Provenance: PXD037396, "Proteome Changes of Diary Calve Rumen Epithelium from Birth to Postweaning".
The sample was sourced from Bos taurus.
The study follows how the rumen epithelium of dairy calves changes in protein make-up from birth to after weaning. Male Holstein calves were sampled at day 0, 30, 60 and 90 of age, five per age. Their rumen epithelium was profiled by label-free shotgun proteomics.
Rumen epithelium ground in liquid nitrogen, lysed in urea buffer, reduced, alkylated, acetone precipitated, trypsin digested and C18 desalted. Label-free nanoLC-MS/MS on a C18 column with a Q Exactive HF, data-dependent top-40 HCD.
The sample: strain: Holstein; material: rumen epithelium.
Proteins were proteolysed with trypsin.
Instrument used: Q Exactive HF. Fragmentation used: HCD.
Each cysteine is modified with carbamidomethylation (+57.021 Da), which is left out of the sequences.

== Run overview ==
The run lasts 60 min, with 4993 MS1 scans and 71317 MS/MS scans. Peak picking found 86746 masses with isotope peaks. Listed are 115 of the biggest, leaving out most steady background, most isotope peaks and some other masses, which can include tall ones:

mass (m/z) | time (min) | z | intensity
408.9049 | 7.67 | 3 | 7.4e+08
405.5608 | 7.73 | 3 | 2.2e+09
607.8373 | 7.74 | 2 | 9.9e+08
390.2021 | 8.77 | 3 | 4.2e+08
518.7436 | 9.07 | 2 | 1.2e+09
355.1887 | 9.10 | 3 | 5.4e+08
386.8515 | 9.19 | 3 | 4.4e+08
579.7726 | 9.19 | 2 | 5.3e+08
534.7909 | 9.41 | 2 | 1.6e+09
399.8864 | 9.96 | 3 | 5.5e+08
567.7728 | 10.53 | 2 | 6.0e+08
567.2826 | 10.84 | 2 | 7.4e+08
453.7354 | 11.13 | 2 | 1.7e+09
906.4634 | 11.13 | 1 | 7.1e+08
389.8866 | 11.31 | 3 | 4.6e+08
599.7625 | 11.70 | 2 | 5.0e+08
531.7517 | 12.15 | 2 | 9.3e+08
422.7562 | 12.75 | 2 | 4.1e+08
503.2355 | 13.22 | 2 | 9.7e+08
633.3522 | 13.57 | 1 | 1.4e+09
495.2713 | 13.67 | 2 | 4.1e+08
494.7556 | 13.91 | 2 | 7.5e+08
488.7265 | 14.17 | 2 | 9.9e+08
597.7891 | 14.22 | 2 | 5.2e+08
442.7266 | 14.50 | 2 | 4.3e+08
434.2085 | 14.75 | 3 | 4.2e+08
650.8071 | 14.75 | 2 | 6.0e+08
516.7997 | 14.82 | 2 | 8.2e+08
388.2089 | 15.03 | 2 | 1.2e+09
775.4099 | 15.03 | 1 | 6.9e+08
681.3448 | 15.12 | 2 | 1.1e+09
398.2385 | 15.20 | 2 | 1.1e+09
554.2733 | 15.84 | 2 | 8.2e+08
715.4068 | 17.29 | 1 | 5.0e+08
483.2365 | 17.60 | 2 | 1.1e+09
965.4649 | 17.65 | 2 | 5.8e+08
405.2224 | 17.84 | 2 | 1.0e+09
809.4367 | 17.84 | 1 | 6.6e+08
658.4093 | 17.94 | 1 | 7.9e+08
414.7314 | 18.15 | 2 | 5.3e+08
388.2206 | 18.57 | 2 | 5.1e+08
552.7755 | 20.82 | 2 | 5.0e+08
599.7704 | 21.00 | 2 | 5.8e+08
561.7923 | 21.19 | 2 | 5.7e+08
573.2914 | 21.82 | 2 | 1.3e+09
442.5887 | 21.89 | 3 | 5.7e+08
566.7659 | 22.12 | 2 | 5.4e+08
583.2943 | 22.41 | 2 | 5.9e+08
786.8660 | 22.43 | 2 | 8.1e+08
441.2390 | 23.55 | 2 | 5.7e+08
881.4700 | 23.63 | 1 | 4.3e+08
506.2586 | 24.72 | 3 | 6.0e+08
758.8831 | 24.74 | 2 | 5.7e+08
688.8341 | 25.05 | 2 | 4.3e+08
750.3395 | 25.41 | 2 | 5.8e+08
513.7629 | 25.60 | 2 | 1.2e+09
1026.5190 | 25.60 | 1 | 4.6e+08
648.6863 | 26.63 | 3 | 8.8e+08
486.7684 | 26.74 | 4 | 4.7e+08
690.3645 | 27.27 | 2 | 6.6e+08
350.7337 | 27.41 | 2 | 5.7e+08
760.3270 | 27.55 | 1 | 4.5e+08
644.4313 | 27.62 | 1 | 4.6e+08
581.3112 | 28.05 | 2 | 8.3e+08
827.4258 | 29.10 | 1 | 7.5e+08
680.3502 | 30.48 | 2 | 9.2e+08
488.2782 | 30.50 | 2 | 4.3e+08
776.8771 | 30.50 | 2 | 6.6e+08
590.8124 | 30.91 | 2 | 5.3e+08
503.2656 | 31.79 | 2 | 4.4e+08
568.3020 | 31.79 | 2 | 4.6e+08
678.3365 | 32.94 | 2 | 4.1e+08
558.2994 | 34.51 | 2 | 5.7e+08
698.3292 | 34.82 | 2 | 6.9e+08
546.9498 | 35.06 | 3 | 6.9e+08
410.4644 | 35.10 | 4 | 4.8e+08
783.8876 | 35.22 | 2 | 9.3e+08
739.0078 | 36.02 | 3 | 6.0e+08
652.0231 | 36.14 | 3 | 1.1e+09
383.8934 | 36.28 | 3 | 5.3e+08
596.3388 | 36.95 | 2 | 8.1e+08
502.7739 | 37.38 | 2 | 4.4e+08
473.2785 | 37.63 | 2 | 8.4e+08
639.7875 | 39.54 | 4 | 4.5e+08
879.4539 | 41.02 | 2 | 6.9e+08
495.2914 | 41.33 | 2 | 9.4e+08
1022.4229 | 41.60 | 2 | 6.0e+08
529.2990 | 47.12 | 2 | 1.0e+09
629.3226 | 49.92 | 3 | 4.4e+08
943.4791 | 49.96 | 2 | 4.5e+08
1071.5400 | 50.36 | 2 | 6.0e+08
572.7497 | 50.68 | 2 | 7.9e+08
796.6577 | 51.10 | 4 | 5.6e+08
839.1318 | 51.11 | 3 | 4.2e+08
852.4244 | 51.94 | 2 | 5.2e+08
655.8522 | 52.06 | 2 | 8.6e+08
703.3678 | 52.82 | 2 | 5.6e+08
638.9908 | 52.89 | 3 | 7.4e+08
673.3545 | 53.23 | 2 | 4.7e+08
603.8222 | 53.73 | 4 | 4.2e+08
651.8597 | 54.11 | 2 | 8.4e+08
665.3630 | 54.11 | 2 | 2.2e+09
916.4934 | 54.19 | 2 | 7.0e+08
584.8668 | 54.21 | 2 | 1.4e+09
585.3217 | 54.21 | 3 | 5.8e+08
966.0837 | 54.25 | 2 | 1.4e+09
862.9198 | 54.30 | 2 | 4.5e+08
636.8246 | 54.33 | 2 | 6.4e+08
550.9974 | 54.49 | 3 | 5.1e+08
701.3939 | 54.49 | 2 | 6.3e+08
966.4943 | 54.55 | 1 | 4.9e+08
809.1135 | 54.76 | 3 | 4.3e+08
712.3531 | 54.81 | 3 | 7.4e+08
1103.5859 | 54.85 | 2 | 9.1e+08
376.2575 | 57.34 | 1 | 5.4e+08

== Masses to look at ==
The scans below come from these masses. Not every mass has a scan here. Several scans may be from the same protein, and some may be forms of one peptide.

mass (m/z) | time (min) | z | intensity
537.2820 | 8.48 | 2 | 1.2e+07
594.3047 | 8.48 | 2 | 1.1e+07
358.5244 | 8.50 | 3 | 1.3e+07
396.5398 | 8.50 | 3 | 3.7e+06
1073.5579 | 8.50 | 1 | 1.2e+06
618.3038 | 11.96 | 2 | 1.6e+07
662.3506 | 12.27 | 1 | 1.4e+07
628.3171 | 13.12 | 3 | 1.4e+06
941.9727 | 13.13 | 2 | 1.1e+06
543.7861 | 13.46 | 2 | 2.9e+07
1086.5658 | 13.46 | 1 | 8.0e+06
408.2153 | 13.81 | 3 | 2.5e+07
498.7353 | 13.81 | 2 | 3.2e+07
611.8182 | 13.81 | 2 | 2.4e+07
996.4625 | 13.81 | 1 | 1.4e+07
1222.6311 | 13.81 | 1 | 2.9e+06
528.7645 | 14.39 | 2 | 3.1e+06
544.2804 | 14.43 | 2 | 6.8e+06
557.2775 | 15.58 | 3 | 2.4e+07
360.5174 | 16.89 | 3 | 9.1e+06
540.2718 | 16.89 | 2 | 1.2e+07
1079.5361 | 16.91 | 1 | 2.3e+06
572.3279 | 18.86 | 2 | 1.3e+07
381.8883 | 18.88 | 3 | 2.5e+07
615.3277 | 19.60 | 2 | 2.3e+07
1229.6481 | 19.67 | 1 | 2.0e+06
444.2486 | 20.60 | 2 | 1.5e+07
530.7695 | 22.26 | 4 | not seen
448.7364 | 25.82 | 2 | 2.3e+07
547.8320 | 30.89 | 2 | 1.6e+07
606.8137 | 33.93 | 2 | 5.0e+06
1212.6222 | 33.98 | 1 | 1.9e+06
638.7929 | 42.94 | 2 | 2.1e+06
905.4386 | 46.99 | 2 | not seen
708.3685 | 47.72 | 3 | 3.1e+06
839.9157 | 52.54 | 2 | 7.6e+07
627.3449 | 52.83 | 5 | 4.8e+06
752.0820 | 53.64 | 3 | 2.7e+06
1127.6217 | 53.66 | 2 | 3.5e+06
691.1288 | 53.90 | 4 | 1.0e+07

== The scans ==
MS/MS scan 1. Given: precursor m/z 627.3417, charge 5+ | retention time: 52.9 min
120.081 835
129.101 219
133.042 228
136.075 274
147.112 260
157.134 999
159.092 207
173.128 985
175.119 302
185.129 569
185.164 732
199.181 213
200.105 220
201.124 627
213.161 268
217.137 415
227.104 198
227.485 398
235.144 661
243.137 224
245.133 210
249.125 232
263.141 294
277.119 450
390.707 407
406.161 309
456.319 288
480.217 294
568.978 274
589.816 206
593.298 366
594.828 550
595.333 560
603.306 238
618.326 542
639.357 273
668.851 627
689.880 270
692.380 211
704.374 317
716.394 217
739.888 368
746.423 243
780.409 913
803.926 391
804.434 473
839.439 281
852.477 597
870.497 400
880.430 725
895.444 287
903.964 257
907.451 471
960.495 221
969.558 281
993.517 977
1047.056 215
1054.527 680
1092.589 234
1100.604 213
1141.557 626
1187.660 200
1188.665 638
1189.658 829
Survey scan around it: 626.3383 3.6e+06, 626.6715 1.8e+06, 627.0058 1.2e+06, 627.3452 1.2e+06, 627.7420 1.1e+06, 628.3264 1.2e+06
Match: KLITPESTVMLLEAQAATGGIIDPHRNEK (prob. 0.99)
From: Desmoplakin (DSP, E1BKT9)
Fragment annotation:
y1-18: 129.101
y1: 147.112
y6(2+): 390.707
b4: 456.319
y10(2+): 589.816
y11(2+): 618.326
y12(2+): 668.851
y13(2+): 704.374
y14(2+): 739.888
y6: 780.409
y15(2+): 803.926
y15(2+) isotope: 804.434
y16(2+): 839.439
b8-18: 852.477
b8: 870.497
y7: 895.444
y17(2+): 903.964
y18(2+): 960.495
b9: 969.558
b10: 1100.604
Another precursor seems to contribute: ISFSNIISDMK/2 at m/z 627.82, with b2 201.124, y5 593.298, y8 907.451, y9 1054.527, y10 1141.557

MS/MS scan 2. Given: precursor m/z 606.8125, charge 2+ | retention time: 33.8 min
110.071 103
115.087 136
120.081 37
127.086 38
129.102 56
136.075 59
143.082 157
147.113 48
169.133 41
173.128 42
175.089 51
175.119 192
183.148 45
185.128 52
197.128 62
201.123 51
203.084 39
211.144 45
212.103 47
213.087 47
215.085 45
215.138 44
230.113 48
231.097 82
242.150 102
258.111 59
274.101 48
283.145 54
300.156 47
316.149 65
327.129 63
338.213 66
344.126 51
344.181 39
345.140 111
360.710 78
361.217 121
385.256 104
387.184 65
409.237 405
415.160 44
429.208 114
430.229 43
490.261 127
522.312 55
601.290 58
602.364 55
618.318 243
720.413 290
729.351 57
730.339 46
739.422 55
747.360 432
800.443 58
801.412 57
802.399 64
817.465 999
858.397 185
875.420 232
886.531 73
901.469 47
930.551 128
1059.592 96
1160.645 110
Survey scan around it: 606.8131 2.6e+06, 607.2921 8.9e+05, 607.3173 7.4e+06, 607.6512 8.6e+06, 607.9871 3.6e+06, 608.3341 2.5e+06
Match: (-17.03)-QLLQEQESVR (prob. 0.99)
From: Desmoplakin (DSP, E1BKT9)
Fragment annotation:
y1: 175.119
a2: 197.128
ESV internal: 316.149
y3: 361.217
y7-18(2+): 429.208
y4: 490.261
y5-17: 601.290
y5: 618.318
y6-18: 729.351
y6-17: 730.339
y6: 747.360
y7-17: 858.397
y7: 875.420
Another precursor seems to contribute: AASDIAMTELPPTHPIR/3 at m/z 607.32, with b2 143.082, b3 230.113, b4 345.140, y3 385.256, y4 522.312, y6 720.413, y7 817.465, y8 930.551, y9 1059.592, y10 1160.645

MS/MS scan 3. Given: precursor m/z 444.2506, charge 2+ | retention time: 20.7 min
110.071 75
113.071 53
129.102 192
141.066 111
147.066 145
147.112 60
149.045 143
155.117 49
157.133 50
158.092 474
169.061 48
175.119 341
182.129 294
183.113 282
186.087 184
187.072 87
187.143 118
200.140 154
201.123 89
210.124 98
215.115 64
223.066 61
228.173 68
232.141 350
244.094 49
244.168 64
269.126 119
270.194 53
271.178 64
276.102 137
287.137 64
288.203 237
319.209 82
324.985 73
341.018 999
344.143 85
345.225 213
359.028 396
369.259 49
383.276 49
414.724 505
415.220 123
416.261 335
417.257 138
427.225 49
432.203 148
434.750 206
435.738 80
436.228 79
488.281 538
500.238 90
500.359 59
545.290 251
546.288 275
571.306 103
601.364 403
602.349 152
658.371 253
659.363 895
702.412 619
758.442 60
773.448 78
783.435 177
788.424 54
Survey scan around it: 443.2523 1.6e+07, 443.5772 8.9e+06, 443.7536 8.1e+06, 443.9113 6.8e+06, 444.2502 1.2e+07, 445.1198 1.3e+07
Match: NATIAELR (prob. 0.99)
From: Desmoplakin (DSP, E1BKT9)
Fragment annotation:
a2: 158.092
b2-17: 169.061
y1: 175.119
b2: 186.087
b3-18: 269.126
y2-18: 270.194
y2-17: 271.178
b3: 287.137
y2: 288.203
TIAE internal: 415.220
precursor-17(2+): 435.738
y4: 488.281
y5: 601.364
y6: 702.412
y7: 773.448

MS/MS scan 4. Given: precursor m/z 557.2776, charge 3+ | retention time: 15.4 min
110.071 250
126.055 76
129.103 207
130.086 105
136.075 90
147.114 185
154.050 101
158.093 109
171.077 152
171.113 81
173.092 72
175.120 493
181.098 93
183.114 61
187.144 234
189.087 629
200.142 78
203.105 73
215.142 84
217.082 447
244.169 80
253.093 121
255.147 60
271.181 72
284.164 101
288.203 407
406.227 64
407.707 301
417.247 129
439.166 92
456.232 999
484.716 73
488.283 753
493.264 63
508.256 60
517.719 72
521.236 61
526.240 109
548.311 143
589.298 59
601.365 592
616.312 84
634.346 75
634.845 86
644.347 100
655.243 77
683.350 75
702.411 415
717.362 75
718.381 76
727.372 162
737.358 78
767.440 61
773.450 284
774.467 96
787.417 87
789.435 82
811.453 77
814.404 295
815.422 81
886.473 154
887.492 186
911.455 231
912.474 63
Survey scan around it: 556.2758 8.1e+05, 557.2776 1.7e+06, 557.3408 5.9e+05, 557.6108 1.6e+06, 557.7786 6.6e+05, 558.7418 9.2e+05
Compared with scan 3, the neutral mass is about 782.32 Da heavier. Recurring here: that scan's y1, y2, y4, y5, y6 and y7.
Match: SEADHDKNATIAELR (prob. 0.99)
From: Desmoplakin (DSP, E1BKT9)
Fragment annotation:
imm. H: 110.071
y1-17: 158.093
AT internal: 173.092
y1: 175.120
a2: 189.087
b2: 217.082
DH internal: 253.093
y2-17: 271.181
y2: 288.203
y3: 417.247
b9(2+): 484.716
y4: 488.283
y5: 601.365
y11(2+): 634.346
y11(2+) isotope: 634.845
b6: 655.243
y12-17(2+): 683.350
y6: 702.411
y13-18(2+): 718.381
y13(2+): 727.372
y7: 773.450
y8: 887.492

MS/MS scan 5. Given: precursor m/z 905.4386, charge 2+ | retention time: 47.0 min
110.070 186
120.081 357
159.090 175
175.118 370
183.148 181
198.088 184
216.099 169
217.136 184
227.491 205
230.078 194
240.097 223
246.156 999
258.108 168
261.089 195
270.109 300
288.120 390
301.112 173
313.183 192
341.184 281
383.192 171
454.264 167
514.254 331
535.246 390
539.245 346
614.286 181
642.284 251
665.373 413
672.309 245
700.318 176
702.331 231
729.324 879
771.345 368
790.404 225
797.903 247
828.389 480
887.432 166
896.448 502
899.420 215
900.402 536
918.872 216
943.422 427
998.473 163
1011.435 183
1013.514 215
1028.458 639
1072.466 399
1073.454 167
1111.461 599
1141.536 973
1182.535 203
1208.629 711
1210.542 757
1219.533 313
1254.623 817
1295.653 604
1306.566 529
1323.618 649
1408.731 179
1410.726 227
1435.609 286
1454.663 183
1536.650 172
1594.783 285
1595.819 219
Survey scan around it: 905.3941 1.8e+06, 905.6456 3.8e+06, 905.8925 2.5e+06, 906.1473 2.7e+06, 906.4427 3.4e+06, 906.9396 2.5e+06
Match: QSPSGVILQEAADMHAR (prob. 0.90)
From: Desmoplakin (DSP, E1BKT9)
Fragment annotation:
imm. H: 110.070
y1: 175.118
b2-18: 198.088
b2: 216.099
y2: 246.156
AAD internal: 258.108
PSGV internal: 341.184
PSGVI internal: 454.264
y4: 514.254
b6-17: 539.245
y6: 700.318
y7: 771.345
y15(2+): 797.903
precursor-18(2+): 896.448
y8: 900.402
y9-17: 1011.435
y9: 1028.458
y10: 1141.536
y11: 1254.623
y13: 1410.726
y15: 1594.783

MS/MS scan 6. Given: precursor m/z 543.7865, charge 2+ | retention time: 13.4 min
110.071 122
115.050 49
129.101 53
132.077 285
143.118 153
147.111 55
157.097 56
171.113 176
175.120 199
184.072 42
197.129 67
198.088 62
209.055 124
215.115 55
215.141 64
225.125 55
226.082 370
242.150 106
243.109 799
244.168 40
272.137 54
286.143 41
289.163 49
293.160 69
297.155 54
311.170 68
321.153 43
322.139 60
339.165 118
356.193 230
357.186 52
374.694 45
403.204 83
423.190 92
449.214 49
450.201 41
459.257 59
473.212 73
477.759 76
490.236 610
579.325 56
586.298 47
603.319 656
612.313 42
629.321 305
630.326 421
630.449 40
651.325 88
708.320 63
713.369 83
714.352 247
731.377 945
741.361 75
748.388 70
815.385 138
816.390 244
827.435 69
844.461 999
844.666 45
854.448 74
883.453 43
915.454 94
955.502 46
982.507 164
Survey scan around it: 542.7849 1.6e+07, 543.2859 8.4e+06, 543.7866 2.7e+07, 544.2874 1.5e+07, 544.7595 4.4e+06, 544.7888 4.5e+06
Match: NQLQISNNR (prob. 0.99)
From: Desmoplakin (DSP, E1BKT9)
Fragment annotation:
y1: 175.120
a2: 215.115
b2-17: 226.082
QL internal: 242.150
b2: 243.109
y2-17: 272.137
y2: 289.163
y5-18(2+): 293.160
b3-17: 339.165
b3: 356.193
y6-18(2+): 357.186
y3: 403.204
y4-17: 473.212
y8-18(2+): 477.759
y4: 490.236
b5-18: 579.325
y5-17: 586.298
y5: 603.319
y6-18: 713.369
y6-17: 714.352
y6: 731.377
y7-17: 827.435
y7: 844.461
y8-17: 955.502

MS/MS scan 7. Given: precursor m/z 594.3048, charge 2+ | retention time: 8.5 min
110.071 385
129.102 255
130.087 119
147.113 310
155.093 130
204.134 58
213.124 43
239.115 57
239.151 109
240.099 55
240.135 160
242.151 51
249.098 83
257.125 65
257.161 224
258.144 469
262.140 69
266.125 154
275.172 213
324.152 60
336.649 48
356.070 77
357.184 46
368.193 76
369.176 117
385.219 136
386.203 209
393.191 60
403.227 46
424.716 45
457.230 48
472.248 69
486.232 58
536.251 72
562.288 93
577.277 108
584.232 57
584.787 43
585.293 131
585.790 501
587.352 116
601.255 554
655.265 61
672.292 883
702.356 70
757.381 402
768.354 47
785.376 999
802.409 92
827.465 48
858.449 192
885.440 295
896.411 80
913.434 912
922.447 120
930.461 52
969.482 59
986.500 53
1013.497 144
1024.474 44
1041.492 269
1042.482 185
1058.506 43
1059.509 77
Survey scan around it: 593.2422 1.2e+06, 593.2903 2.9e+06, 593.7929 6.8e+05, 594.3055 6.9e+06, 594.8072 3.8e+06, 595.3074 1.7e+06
Match: RAEEDALQQK (prob. 0.99)
From: Desmoplakin (DSP, E1BKT9)
Fragment annotation:
y1-18: 129.102
y1-17: 130.087
y1: 147.113
LQ internal: 242.151
QQ internal: 257.125
y2-18: 257.161
y2-17: 258.144
y2: 275.172
b6(2+): 336.649
b3: 357.184
y3-18: 385.219
y3-17: 386.203
b7(2+): 393.191
y3: 403.227
b8(2+): 457.230
b4: 486.232
b5-17: 584.232
precursor-18(2+): 585.293
precursor-17(2+): 585.790
y5: 587.352
b5: 601.255
b6-17: 655.265
b6: 672.292
a7: 757.381
b7-17: 768.354
b7: 785.376
a8: 885.440
b8-17: 896.411
b8: 913.434
y9-18: 1013.497
b9-17: 1024.474
b9: 1041.492

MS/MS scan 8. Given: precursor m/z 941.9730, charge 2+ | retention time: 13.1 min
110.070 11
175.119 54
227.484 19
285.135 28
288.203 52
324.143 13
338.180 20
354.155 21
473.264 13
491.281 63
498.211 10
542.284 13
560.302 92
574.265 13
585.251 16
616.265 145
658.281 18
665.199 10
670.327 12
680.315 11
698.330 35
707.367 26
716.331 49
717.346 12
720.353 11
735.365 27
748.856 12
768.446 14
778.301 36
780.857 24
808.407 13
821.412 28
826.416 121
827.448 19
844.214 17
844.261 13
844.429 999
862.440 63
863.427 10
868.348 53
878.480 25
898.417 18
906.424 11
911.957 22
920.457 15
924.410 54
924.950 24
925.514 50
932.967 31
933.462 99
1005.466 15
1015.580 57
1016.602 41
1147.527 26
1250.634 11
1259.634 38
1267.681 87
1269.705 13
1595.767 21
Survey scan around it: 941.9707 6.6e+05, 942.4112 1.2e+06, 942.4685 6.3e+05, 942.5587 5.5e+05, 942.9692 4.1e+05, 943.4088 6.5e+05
Relative to scan 4, the neutral mass is about 213.12 Da heavier. Shared peaks include scan 4's y1 and y2. Shifted by that mass: that scan's b6 to 868.348 (b8 here).
Match: GRSEADHDKNATIAELR (prob. 0.90)
From: Desmoplakin (DSP, E1BKT9)
Fragment annotation:
imm. H: 110.070
y1: 175.119
y2: 288.203
b6: 616.265
b13(2+): 698.330
y15-18(2+): 826.416
b8: 868.348
precursor-18(2+): 932.967
precursor-17(2+): 933.462
y9: 1015.580
y11-17: 1250.634
y11: 1267.681
b15: 1595.767

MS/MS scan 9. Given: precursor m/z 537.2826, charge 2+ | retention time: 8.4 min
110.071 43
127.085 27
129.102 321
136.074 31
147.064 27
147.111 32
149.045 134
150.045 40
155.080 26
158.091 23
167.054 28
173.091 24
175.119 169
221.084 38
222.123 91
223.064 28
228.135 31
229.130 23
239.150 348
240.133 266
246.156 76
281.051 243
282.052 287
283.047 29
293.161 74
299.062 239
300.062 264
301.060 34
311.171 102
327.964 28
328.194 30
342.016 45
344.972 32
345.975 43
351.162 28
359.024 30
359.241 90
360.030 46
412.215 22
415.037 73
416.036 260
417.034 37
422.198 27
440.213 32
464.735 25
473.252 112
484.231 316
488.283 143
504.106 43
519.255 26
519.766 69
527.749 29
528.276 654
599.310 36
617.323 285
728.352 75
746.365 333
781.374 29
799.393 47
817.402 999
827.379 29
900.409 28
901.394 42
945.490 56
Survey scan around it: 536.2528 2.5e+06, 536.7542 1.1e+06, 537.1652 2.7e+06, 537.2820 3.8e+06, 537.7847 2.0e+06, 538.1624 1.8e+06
Match: QKAEEELAR (prob. 0.99)
From: Desmoplakin (DSP, E1BKT9)
Fragment annotation:
y1-17: 158.091
y1: 175.119
y2-17: 229.130
b2-18: 239.150
b2-17: 240.133
y2: 246.156
b3-17: 311.171
b3: 328.194
y3: 359.241
b4-17: 440.213
y8-17(2+): 464.735
y8(2+): 473.252
y4: 488.283
precursor-18(2+): 528.276
y5-18: 599.310
y5: 617.323
y6-18: 728.352
y6: 746.365
y7-18: 799.393
y7: 817.402
y8: 945.490

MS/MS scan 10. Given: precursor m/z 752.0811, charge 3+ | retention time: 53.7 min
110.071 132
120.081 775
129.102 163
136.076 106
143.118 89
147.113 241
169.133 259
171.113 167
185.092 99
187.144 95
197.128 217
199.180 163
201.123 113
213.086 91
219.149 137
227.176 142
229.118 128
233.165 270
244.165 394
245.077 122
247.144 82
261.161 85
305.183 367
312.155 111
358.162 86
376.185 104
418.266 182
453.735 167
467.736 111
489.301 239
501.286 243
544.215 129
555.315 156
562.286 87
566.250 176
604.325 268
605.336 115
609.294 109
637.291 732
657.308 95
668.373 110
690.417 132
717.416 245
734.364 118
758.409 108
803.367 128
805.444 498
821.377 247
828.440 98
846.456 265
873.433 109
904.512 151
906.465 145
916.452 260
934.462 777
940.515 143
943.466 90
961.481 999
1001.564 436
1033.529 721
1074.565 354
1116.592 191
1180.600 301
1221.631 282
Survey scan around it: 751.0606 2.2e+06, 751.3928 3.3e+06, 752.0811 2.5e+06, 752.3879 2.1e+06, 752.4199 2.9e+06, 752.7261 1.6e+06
Match: LLEAQIASGGVVDPVN(+0.98)SVFLPK (prob. 0.99)
From: Desmoplakin (DSP, E1BKT9)
Fragment annotation:
imm. F: 120.081
y1-18: 129.102
y1: 147.113
a2: 199.180
b2: 227.176
y2: 244.165
VDP internal: 312.155
y9(2+): 501.286
b5: 555.315
y6: 690.417
y15(2+): 758.409
y7: 805.444
y8: 904.512
b10: 940.515
y9: 1001.564
y10: 1116.592

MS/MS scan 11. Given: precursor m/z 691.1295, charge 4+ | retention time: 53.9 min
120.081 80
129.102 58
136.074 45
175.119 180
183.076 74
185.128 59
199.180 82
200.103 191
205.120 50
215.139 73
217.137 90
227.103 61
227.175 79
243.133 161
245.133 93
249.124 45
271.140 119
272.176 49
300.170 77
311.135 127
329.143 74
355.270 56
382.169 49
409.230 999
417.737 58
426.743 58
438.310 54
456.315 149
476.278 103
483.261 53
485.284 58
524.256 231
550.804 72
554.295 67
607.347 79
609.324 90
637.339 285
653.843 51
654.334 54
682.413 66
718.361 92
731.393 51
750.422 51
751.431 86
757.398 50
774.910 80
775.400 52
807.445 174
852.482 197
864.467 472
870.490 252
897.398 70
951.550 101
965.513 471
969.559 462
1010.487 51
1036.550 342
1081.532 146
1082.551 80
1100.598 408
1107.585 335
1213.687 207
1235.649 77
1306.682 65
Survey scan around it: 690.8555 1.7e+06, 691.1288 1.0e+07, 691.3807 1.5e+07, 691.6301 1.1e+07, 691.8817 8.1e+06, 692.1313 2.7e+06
Relative to scan 1, the neutral mass is about 371.18 Da lighter. Shared peaks include that scan's b4, b8, b9 and b10. Moved by the same mass, divided by the ion's charge: scan 1's y6 to 409.230 (y3 here), y6(2+) to 205.120 (y3(2+) here), y7 to 524.256 (y4 here), y12(2+) to 483.261 (y9(2+) here), y14(2+) to 554.295 (y11(2+) here).
Match: KLITPESTVMLLEAQAATGGIIDPHR (prob. 0.99)
From: Desmoplakin (DSP, E1BKT9)
Fragment annotation:
y1: 175.119
LI-28 internal: 199.180
AQ internal: 200.103
y3(2+): 205.120
IT internal: 215.139
ML-28 internal: 217.137
PE internal: 227.103
LI internal: 227.175
LE internal: 243.133
ML internal: 245.133
AQA internal: 271.140
EAQ-18 internal: 311.135
EAQ internal: 329.143
b3: 355.270
y3: 409.230
b8-18(2+): 426.743
b4-18: 438.310
b4: 456.315
b9-18(2+): 476.278
y9(2+): 483.261
b9(2+): 485.284
y4: 524.256
b10(2+): 550.804
y11(2+): 554.295
b11(2+): 607.347
y12-18(2+): 609.324
y5: 637.339
y13(2+): 653.843
b6: 682.413
y14(2+): 718.361
y6: 750.422
b7-18: 751.431
y15(2+): 774.910
y7: 807.445
b8-18: 852.482
y8: 864.467
b8: 870.490
b9-18: 951.550
y9: 965.513
b9: 969.559
y10: 1036.550
b10: 1100.598
y11: 1107.585
b11: 1213.687
y12: 1235.649
y13: 1306.682

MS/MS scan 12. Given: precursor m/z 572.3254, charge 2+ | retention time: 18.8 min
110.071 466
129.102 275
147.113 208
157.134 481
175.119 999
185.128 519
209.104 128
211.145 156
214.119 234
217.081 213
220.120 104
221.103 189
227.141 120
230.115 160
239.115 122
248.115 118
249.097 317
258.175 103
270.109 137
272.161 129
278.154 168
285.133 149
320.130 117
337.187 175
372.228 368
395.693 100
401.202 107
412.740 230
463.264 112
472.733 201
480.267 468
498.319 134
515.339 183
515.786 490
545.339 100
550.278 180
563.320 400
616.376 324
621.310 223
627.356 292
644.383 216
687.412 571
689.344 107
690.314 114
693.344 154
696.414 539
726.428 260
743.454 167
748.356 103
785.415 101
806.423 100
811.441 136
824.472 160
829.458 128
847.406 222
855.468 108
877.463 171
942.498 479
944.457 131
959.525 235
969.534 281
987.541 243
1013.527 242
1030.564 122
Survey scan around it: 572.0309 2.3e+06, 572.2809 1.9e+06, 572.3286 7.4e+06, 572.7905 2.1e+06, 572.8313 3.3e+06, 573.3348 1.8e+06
Match: LASEVEALRR (prob. 0.99)
From: Desmoplakin (DSP, E1BKT9)
Fragment annotation:
a2: 157.134
y1: 175.119
b2: 185.128
SE internal: 217.081
b3: 272.161
y6(2+): 372.228
b4: 401.202
y8(2+): 480.267
y4-17: 498.319
y4: 515.339
y9(2+): 515.786
precursor-18(2+): 563.320
y5-17: 627.356
y5: 644.383
y6-17: 726.428
y6: 743.454
y7-17: 855.468
y8-17: 942.498
y8: 959.525
b9: 969.534
y9-17: 1013.527
y9: 1030.564

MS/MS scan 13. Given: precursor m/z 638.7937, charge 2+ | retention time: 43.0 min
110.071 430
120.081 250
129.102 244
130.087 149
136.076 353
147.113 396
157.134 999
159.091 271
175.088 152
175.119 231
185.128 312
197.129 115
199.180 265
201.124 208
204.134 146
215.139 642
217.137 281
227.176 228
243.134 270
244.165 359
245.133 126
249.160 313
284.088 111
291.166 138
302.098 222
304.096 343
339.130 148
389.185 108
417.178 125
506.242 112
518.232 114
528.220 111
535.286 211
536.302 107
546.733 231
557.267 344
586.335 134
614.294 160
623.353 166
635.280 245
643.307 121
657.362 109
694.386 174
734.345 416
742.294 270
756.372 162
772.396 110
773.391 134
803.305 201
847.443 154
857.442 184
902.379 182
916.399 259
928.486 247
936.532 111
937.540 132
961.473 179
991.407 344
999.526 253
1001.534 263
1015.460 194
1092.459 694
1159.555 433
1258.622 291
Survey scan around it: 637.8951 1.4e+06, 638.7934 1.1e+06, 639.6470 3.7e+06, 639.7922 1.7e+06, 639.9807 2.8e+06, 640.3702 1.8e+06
Match: AITGFDDPFSGK with a sodium ion in place of a proton (+21.982 Da) (unlocalised) (prob. 0.90)
From: Desmoplakin (DSP, E1BKT9)
Fragment annotation:
imm. F: 120.081
y1-18: 129.102
y1-17: 130.087
y1: 147.113
a2: 157.134
b2: 185.128
y2: 204.134
y3: 291.166
y5: 535.286
y10(2+): 546.733
b7: 742.294
y9: 991.407
y10: 1092.459

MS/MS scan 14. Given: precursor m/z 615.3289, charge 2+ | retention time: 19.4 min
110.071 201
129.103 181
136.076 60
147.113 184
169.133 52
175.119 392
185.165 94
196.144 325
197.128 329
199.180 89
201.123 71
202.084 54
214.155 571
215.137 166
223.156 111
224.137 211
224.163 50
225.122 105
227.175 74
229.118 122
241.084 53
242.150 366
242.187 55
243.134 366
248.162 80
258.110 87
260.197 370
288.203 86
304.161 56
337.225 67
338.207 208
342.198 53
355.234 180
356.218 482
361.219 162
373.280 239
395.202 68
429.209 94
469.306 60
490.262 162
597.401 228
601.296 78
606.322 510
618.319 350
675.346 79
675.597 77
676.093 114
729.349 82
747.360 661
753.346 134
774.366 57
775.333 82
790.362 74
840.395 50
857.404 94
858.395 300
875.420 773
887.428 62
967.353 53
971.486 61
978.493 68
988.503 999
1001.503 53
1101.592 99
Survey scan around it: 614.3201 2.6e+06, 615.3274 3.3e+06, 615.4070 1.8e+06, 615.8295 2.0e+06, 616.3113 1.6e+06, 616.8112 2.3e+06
Against scan 2, the neutral mass is about 17.03 Da heavier. Recurring here: scan 2's y1, y3, y4, y5, y6 and y7.
Match: QLLQEQESVR (prob. 0.99)
From: Desmoplakin (DSP, E1BKT9)
Fragment annotation:
y1: 175.119
LL-28 internal: 199.180
a2: 214.155
b2-18: 224.137
b2-17: 225.122
LL internal: 227.175
b2: 242.150
QE internal: 258.110
b3-18: 337.225
b3-17: 338.207
b3: 355.234
y3: 361.219
y7-18(2+): 429.209
y4: 490.262
y5-17: 601.296
precursor-18(2+): 606.322
y5: 618.319
y6-18: 729.349
y6: 747.360
y7-18: 857.404
y7-17: 858.395
y7: 875.420
y8-17: 971.486
y8: 988.503
y9: 1101.592

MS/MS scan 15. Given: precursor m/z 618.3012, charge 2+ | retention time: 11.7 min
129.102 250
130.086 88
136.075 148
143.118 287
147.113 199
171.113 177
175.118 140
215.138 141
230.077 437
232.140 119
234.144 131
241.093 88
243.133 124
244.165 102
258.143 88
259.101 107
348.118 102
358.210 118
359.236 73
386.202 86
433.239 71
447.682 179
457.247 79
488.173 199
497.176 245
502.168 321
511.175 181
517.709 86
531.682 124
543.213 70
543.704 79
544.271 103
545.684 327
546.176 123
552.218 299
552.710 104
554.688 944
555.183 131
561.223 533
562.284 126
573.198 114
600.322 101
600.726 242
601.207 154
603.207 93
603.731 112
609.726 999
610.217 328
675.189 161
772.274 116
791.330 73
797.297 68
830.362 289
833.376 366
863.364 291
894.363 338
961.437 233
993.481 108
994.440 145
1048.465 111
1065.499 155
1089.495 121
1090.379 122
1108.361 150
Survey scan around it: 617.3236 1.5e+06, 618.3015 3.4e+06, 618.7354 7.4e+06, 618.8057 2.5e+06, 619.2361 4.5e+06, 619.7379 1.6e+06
Match: AVEDRFDQQK (prob. 0.90)
From: Desmoplakin (DSP, E1BKT9)
Fragment annotation:
y1-18: 129.102
y1-17: 130.086
a2: 143.118
y1: 147.113
b2: 171.113
y2-17: 258.143
y3-17: 386.202
b7: 833.376
b8: 961.437
y8-17: 1048.465
y8: 1065.499
b9: 1089.495

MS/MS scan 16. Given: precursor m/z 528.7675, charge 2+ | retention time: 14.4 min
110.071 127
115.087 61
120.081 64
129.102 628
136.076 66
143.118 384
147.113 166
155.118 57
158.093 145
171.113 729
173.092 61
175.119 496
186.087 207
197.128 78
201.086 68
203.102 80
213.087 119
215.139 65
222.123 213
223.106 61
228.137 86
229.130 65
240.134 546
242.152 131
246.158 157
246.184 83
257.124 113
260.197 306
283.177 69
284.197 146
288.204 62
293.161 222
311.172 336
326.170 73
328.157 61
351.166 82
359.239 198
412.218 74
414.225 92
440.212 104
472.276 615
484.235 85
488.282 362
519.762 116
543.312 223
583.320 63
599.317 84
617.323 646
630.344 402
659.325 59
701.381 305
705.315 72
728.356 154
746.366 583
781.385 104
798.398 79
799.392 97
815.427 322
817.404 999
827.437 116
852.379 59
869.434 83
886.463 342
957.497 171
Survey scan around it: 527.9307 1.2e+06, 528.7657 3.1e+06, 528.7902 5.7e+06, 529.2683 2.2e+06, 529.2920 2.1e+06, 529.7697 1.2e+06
Against scan 9, this peptide measures about 17.03 Da lighter. Shared peaks include that scan's y1, y2, y3, y4, y5, y6 and y7. Shifted by that mass: that scan's b3 to 311.172.
Match: (-17.03)-QKAEEELAR (prob. 0.99)
From: Desmoplakin (DSP, E1BKT9)
Fragment annotation:
y1-17: 158.093
AE-28 internal: 173.092
y1: 175.119
AE internal: 201.086
b2-18: 222.123
b2-17: 223.106
y2-17: 229.130
b2: 240.134
y2: 246.158
a3: 283.177
b3-18: 293.161
b3: 311.172
y3: 359.239
a4: 412.218
b4: 440.212
y4: 488.282
precursor-18(2+): 519.762
y5-18: 599.317
y5: 617.323
y6-18: 728.356
y6: 746.366
y7-18: 799.392
y7: 817.404

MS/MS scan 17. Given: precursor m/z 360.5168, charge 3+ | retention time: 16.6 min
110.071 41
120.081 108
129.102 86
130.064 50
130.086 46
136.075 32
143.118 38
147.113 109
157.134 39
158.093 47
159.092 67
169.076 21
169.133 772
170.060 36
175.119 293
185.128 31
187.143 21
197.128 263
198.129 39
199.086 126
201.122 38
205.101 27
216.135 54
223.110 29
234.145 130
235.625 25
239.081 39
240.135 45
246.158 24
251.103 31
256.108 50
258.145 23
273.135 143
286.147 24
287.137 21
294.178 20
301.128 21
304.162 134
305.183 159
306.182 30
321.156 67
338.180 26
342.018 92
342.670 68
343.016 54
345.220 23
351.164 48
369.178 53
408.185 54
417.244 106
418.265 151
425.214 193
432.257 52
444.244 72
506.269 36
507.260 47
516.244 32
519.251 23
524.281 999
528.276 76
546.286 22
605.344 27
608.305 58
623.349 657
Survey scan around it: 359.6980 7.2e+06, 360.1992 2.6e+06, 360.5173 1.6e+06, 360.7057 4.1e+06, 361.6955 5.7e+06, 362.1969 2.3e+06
Match: EKEFEIER (prob. 0.98)
From: Desmoplakin (DSP, E1BKT9)
Fragment annotation:
imm. F: 120.081
y1-17: 158.093
y1: 175.119
b2-18: 240.135
b2: 258.145
y2-18: 286.147
y2-17: 287.137
y2: 304.162
y5-18(2+): 338.180
b3-18: 369.178
y3: 417.244
b4-18: 516.244
y4-18: 528.276
y4: 546.286

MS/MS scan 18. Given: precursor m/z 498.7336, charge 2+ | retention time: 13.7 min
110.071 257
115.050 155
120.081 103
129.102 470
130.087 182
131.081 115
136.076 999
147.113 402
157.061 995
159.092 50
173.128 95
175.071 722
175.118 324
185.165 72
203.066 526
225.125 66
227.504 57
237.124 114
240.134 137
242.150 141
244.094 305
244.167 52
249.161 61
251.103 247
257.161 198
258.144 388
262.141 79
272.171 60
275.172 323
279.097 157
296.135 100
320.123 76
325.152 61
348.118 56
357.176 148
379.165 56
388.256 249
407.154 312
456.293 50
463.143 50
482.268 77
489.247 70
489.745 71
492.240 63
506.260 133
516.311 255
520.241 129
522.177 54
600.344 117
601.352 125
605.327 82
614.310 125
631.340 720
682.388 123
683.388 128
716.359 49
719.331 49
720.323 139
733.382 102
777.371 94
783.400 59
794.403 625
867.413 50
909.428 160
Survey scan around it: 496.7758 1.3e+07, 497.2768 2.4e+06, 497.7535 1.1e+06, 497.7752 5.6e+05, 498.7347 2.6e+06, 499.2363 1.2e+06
Match: SDYDQLQK (prob. 0.99)
From: Desmoplakin (DSP, E1BKT9)
Fragment annotation:
y1-18: 129.102
y1-17: 130.087
imm. Y: 136.076
y1: 147.113
a2: 175.071
b2: 203.066
QL internal: 242.150
DQ internal: 244.094
DY-28 internal: 251.103
y2-18: 257.161
y2-17: 258.144
y2: 275.172
DY internal: 279.097
b3-18: 348.118
DQL internal: 357.176
y3: 388.256
YDQ internal: 407.154
b4-18: 463.143
y4: 516.311
YDQL internal: 520.241
y5-17: 614.310
y5: 631.340
y6-17: 777.371
y6: 794.403
y7: 909.428

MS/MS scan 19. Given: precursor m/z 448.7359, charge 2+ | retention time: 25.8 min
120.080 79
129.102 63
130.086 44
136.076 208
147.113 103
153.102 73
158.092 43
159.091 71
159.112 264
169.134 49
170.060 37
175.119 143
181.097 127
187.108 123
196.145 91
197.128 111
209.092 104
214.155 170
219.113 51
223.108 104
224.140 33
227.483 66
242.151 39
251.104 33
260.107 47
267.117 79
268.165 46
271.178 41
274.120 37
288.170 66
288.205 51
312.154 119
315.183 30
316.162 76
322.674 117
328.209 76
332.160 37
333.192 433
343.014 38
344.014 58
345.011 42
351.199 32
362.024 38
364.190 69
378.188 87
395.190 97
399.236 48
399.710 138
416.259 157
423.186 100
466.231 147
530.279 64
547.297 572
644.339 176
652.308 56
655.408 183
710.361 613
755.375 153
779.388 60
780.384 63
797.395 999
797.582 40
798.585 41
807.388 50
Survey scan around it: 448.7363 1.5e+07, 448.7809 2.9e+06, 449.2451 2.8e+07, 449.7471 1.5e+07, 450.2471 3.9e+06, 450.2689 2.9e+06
Match: VSYMQLR (prob. 0.99)
From: Desmoplakin (DSP, E1BKT9)
Fragment annotation:
imm. Y: 136.076
y1-17: 158.092
a2: 159.112
y1: 175.119
b2: 187.108
QL-28 internal: 214.155
SY-28 internal: 223.108
QL internal: 242.151
SY internal: 251.104
MQ internal: 260.107
y2-17: 271.178
y2: 288.205
b3-18: 332.160
y3-17: 399.236
y3: 416.259
y4-17: 530.279
y4: 547.297
y5: 710.361
y6-18: 779.388
y6-17: 780.384
y6: 797.395

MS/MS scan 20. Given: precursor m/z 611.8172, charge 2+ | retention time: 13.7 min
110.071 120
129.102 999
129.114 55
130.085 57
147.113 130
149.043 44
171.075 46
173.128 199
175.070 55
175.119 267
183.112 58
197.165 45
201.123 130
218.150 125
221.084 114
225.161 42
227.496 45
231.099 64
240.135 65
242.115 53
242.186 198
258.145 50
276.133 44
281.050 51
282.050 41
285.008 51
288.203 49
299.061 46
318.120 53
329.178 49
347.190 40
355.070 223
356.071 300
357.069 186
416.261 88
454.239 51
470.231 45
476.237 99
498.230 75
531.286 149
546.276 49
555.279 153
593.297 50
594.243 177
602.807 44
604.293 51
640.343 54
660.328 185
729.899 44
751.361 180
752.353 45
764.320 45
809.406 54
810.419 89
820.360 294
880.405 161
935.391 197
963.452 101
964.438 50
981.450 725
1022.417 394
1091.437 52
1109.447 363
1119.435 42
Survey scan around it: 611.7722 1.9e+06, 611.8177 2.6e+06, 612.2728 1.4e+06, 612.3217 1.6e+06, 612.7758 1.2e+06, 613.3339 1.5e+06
Match: LKTEFQEEAK (prob. 0.99)
From: Desmoplakin (DSP, E1BKT9)
Fragment annotation:
y1-18: 129.102
y1-17: 130.085
y1: 147.113
y2-17: 201.123
y2: 218.150
b2-17: 225.161
b2: 242.186
y3-18: 329.178
y3: 347.190
y4: 476.237
y9-18(2+): 546.276
y9(2+): 555.279
precursor-18(2+): 602.807
y5: 604.293
y6: 751.361
y7: 880.405
y8-18: 963.452
y8-17: 964.438
y8: 981.450
Another precursor seems to contribute: LSSDCEDQIR/2 at m/z 611.77, with y1 175.119, y2 288.203, y3 416.261, y4 531.286, y5 660.328, y6 820.360, y7 935.391, y8 1022.417, y9 1109.447

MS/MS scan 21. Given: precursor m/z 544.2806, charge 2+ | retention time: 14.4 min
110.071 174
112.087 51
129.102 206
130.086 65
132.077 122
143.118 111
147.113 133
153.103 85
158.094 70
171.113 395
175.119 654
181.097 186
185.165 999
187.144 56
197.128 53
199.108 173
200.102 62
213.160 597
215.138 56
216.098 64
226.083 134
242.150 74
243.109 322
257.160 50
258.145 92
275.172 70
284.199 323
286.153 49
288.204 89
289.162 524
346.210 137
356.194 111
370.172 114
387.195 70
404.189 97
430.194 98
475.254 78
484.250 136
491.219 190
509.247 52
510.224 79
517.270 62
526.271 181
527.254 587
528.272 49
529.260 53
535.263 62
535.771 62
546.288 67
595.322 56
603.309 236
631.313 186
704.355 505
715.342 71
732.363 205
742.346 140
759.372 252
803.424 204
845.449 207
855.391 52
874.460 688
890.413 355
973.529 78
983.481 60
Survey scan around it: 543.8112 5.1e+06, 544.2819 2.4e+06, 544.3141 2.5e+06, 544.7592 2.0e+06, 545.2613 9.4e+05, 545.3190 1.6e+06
Against scan 6, this peptide measures about 0.99 Da heavier. Shared peaks include that scan's b2, b3, y1 and y2. Moved by the same mass: scan 6's y3 to 404.189, y4 to 491.219, y6 to 732.363, y7 to 845.449.
Match: NQLQISN(+0.98)NR (prob. 0.90) or NQLQISNN(+0.98)R (prob. 0.05)
The fragments leave the site open.
From: Desmoplakin (DSP, E1BKT9)
Fragment annotation (top candidate):
imm. R-17: 112.087
y1-17: 158.094
y1: 175.119
b2-17: 226.083
b2: 243.109
y2: 289.162
b3: 356.194
y3: 404.189
ISN(+0.98)N internal: 430.194
b4: 484.250
y4: 491.219
y6-17: 715.342
y6: 732.363
y7: 845.449

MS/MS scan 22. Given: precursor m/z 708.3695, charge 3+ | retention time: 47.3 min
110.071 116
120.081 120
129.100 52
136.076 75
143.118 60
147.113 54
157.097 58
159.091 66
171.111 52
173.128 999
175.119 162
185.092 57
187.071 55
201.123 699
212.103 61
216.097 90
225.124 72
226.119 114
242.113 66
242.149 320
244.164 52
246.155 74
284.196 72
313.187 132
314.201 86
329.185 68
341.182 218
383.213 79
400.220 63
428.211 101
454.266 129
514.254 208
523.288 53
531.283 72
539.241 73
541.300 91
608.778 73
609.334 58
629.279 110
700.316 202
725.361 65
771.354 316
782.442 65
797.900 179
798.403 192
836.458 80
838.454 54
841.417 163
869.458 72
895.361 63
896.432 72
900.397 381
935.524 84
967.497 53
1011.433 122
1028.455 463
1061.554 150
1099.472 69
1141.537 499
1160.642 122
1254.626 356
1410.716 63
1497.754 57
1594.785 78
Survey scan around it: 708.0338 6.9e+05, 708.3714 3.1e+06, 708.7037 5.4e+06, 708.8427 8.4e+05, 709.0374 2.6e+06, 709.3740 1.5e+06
Relative to scan 5, this peptide measures about 313.22 Da heavier. Recurring here: scan 5's y7, y8, y9, y10, y11, y13, y15 and y15(2+).
Match: TVIQSPSGVILQEAADMHAR (prob. 0.99)
From: Desmoplakin (DSP, E1BKT9)
Fragment annotation:
imm. H: 110.071
GV-28 internal: 129.100
GV internal: 157.097
a2: 173.128
y1: 175.119
SP internal: 185.092
AD internal: 187.071
b2: 201.123
QS internal: 216.097
PSG internal: 242.113
IQ internal: 242.149
y2: 246.155
PSGV internal: 341.182
y3: 383.213
PSGVI internal: 454.266
y4: 514.254
y5: 629.279
y6: 700.316
y7: 771.354
y15(2+): 797.900
y15(2+) isotope: 798.403
y16(2+): 841.417
y17-18(2+): 896.432
y8: 900.397
y9-17: 1011.433
y9: 1028.455
y10: 1141.537
y11: 1254.626
y13: 1410.716
y14: 1497.754
y15: 1594.785

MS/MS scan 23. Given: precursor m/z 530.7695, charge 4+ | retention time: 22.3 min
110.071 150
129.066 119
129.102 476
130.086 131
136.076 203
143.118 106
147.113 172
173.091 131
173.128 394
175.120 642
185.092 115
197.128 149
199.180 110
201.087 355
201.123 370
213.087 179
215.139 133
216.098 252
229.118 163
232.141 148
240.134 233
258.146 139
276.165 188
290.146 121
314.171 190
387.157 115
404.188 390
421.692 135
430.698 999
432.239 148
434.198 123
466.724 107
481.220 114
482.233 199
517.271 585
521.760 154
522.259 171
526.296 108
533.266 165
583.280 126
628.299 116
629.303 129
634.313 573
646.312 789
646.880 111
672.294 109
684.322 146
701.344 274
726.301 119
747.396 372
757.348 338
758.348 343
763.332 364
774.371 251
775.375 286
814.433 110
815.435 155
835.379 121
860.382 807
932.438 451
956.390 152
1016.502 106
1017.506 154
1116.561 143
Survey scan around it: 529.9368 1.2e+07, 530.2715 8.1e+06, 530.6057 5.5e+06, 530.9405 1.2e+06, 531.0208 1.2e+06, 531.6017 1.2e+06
Match: TTIHQLTLQKEEDTSGYR (prob. 0.60) or none of these (prob. 0.40)
From: Desmoplakin (DSP, E1BKT9), if the peptide is right
Fragment annotation:
imm. H: 110.071
imm. Y: 136.076
y1: 175.120
b2-18: 185.092
y4: 482.233
y5: 583.280
y8: 956.390
Another precursor seems to contribute: TNEKVELQELNDR/3 at m/z 529.93, with b2 216.098, y2 290.146, y3 404.188, y4 517.271, y5 646.312, b6 701.344, y6 774.371, b7 814.433, y8 1016.502

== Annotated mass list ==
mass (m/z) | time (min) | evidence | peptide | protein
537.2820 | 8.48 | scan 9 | QKAEEELAR | DSP
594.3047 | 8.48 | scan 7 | RAEEDALQQK | DSP
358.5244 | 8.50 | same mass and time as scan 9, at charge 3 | QKAEEELAR | DSP
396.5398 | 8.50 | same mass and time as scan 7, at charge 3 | RAEEDALQQK | DSP
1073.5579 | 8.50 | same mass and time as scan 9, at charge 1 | QKAEEELAR | DSP
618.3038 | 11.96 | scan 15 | AVEDRFDQQK | DSP
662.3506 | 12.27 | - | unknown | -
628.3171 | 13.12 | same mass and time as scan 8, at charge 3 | GRSEADHDKNATIAELR | DSP
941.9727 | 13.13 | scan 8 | GRSEADHDKNATIAELR | DSP
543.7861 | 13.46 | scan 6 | NQLQISNNR | DSP
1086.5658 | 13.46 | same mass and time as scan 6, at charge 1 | NQLQISNNR | DSP
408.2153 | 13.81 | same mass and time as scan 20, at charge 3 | LKTEFQEEAK | DSP
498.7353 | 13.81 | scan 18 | SDYDQLQK | DSP
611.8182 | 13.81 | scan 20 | LKTEFQEEAK | DSP
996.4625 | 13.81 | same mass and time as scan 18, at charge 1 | SDYDQLQK | DSP
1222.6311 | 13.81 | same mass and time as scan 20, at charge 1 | LKTEFQEEAK | DSP
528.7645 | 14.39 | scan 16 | (-17.03)-QKAEEELAR | DSP
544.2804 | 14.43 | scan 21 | NQLQISN(+0.98)NR (site uncertain) | DSP
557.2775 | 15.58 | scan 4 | SEADHDKNATIAELR | DSP
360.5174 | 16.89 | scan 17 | EKEFEIER | DSP
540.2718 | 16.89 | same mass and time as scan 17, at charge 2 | EKEFEIER | DSP
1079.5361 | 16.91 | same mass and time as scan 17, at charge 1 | EKEFEIER | DSP
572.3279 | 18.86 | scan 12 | LASEVEALRR | DSP
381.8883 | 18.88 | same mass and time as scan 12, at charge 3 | LASEVEALRR | DSP
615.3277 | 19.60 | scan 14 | QLLQEQESVR | DSP
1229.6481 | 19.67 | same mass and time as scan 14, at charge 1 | QLLQEQESVR | DSP
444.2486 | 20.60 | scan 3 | NATIAELR | DSP
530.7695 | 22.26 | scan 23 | TTIHQLTLQKEEDTSGYR (uncertain) | DSP, if the peptide is right
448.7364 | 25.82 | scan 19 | VSYMQLR | DSP
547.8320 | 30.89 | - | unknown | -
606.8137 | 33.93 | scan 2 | (-17.03)-QLLQEQESVR | DSP
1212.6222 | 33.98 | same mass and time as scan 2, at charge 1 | (-17.03)-QLLQEQESVR | DSP
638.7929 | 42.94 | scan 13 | AITGFDDPFSGK with a sodium ion in place of a proton (+21.982 Da); the site is not settled | DSP
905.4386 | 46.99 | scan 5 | QSPSGVILQEAADMHAR | DSP
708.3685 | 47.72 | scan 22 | TVIQSPSGVILQEAADMHAR | DSP
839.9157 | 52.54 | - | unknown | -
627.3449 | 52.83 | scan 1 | KLITPESTVMLLEAQAATGGIIDPHRNEK | DSP
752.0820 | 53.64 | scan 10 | LLEAQIASGGVVDPVN(+0.98)SVFLPK | DSP
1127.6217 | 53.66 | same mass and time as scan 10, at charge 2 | LLEAQIASGGVVDPVN(+0.98)SVFLPK | DSP
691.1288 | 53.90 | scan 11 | KLITPESTVMLLEAQAATGGIIDPHR | DSP

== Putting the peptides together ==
- Scans 1, 2, 3, 4, 5, 6, 7, 8, 9, 10, 11, 12, 13, 14, 15, 16, 17, 18, 19, 20, 21 and 22: 19 peptides of Desmoplakin (DSP, E1BKT9). These scans cover residues 993-1012, 1137-1154, 1176-1183, 1279-1288, 1340-1349, 1581-1589, 1667-1686, 1747-1772, 2048-2076, 2102-2113, 2134-2155 and 2191-2197 of its 2889 residues. Scan 23 may belong here too.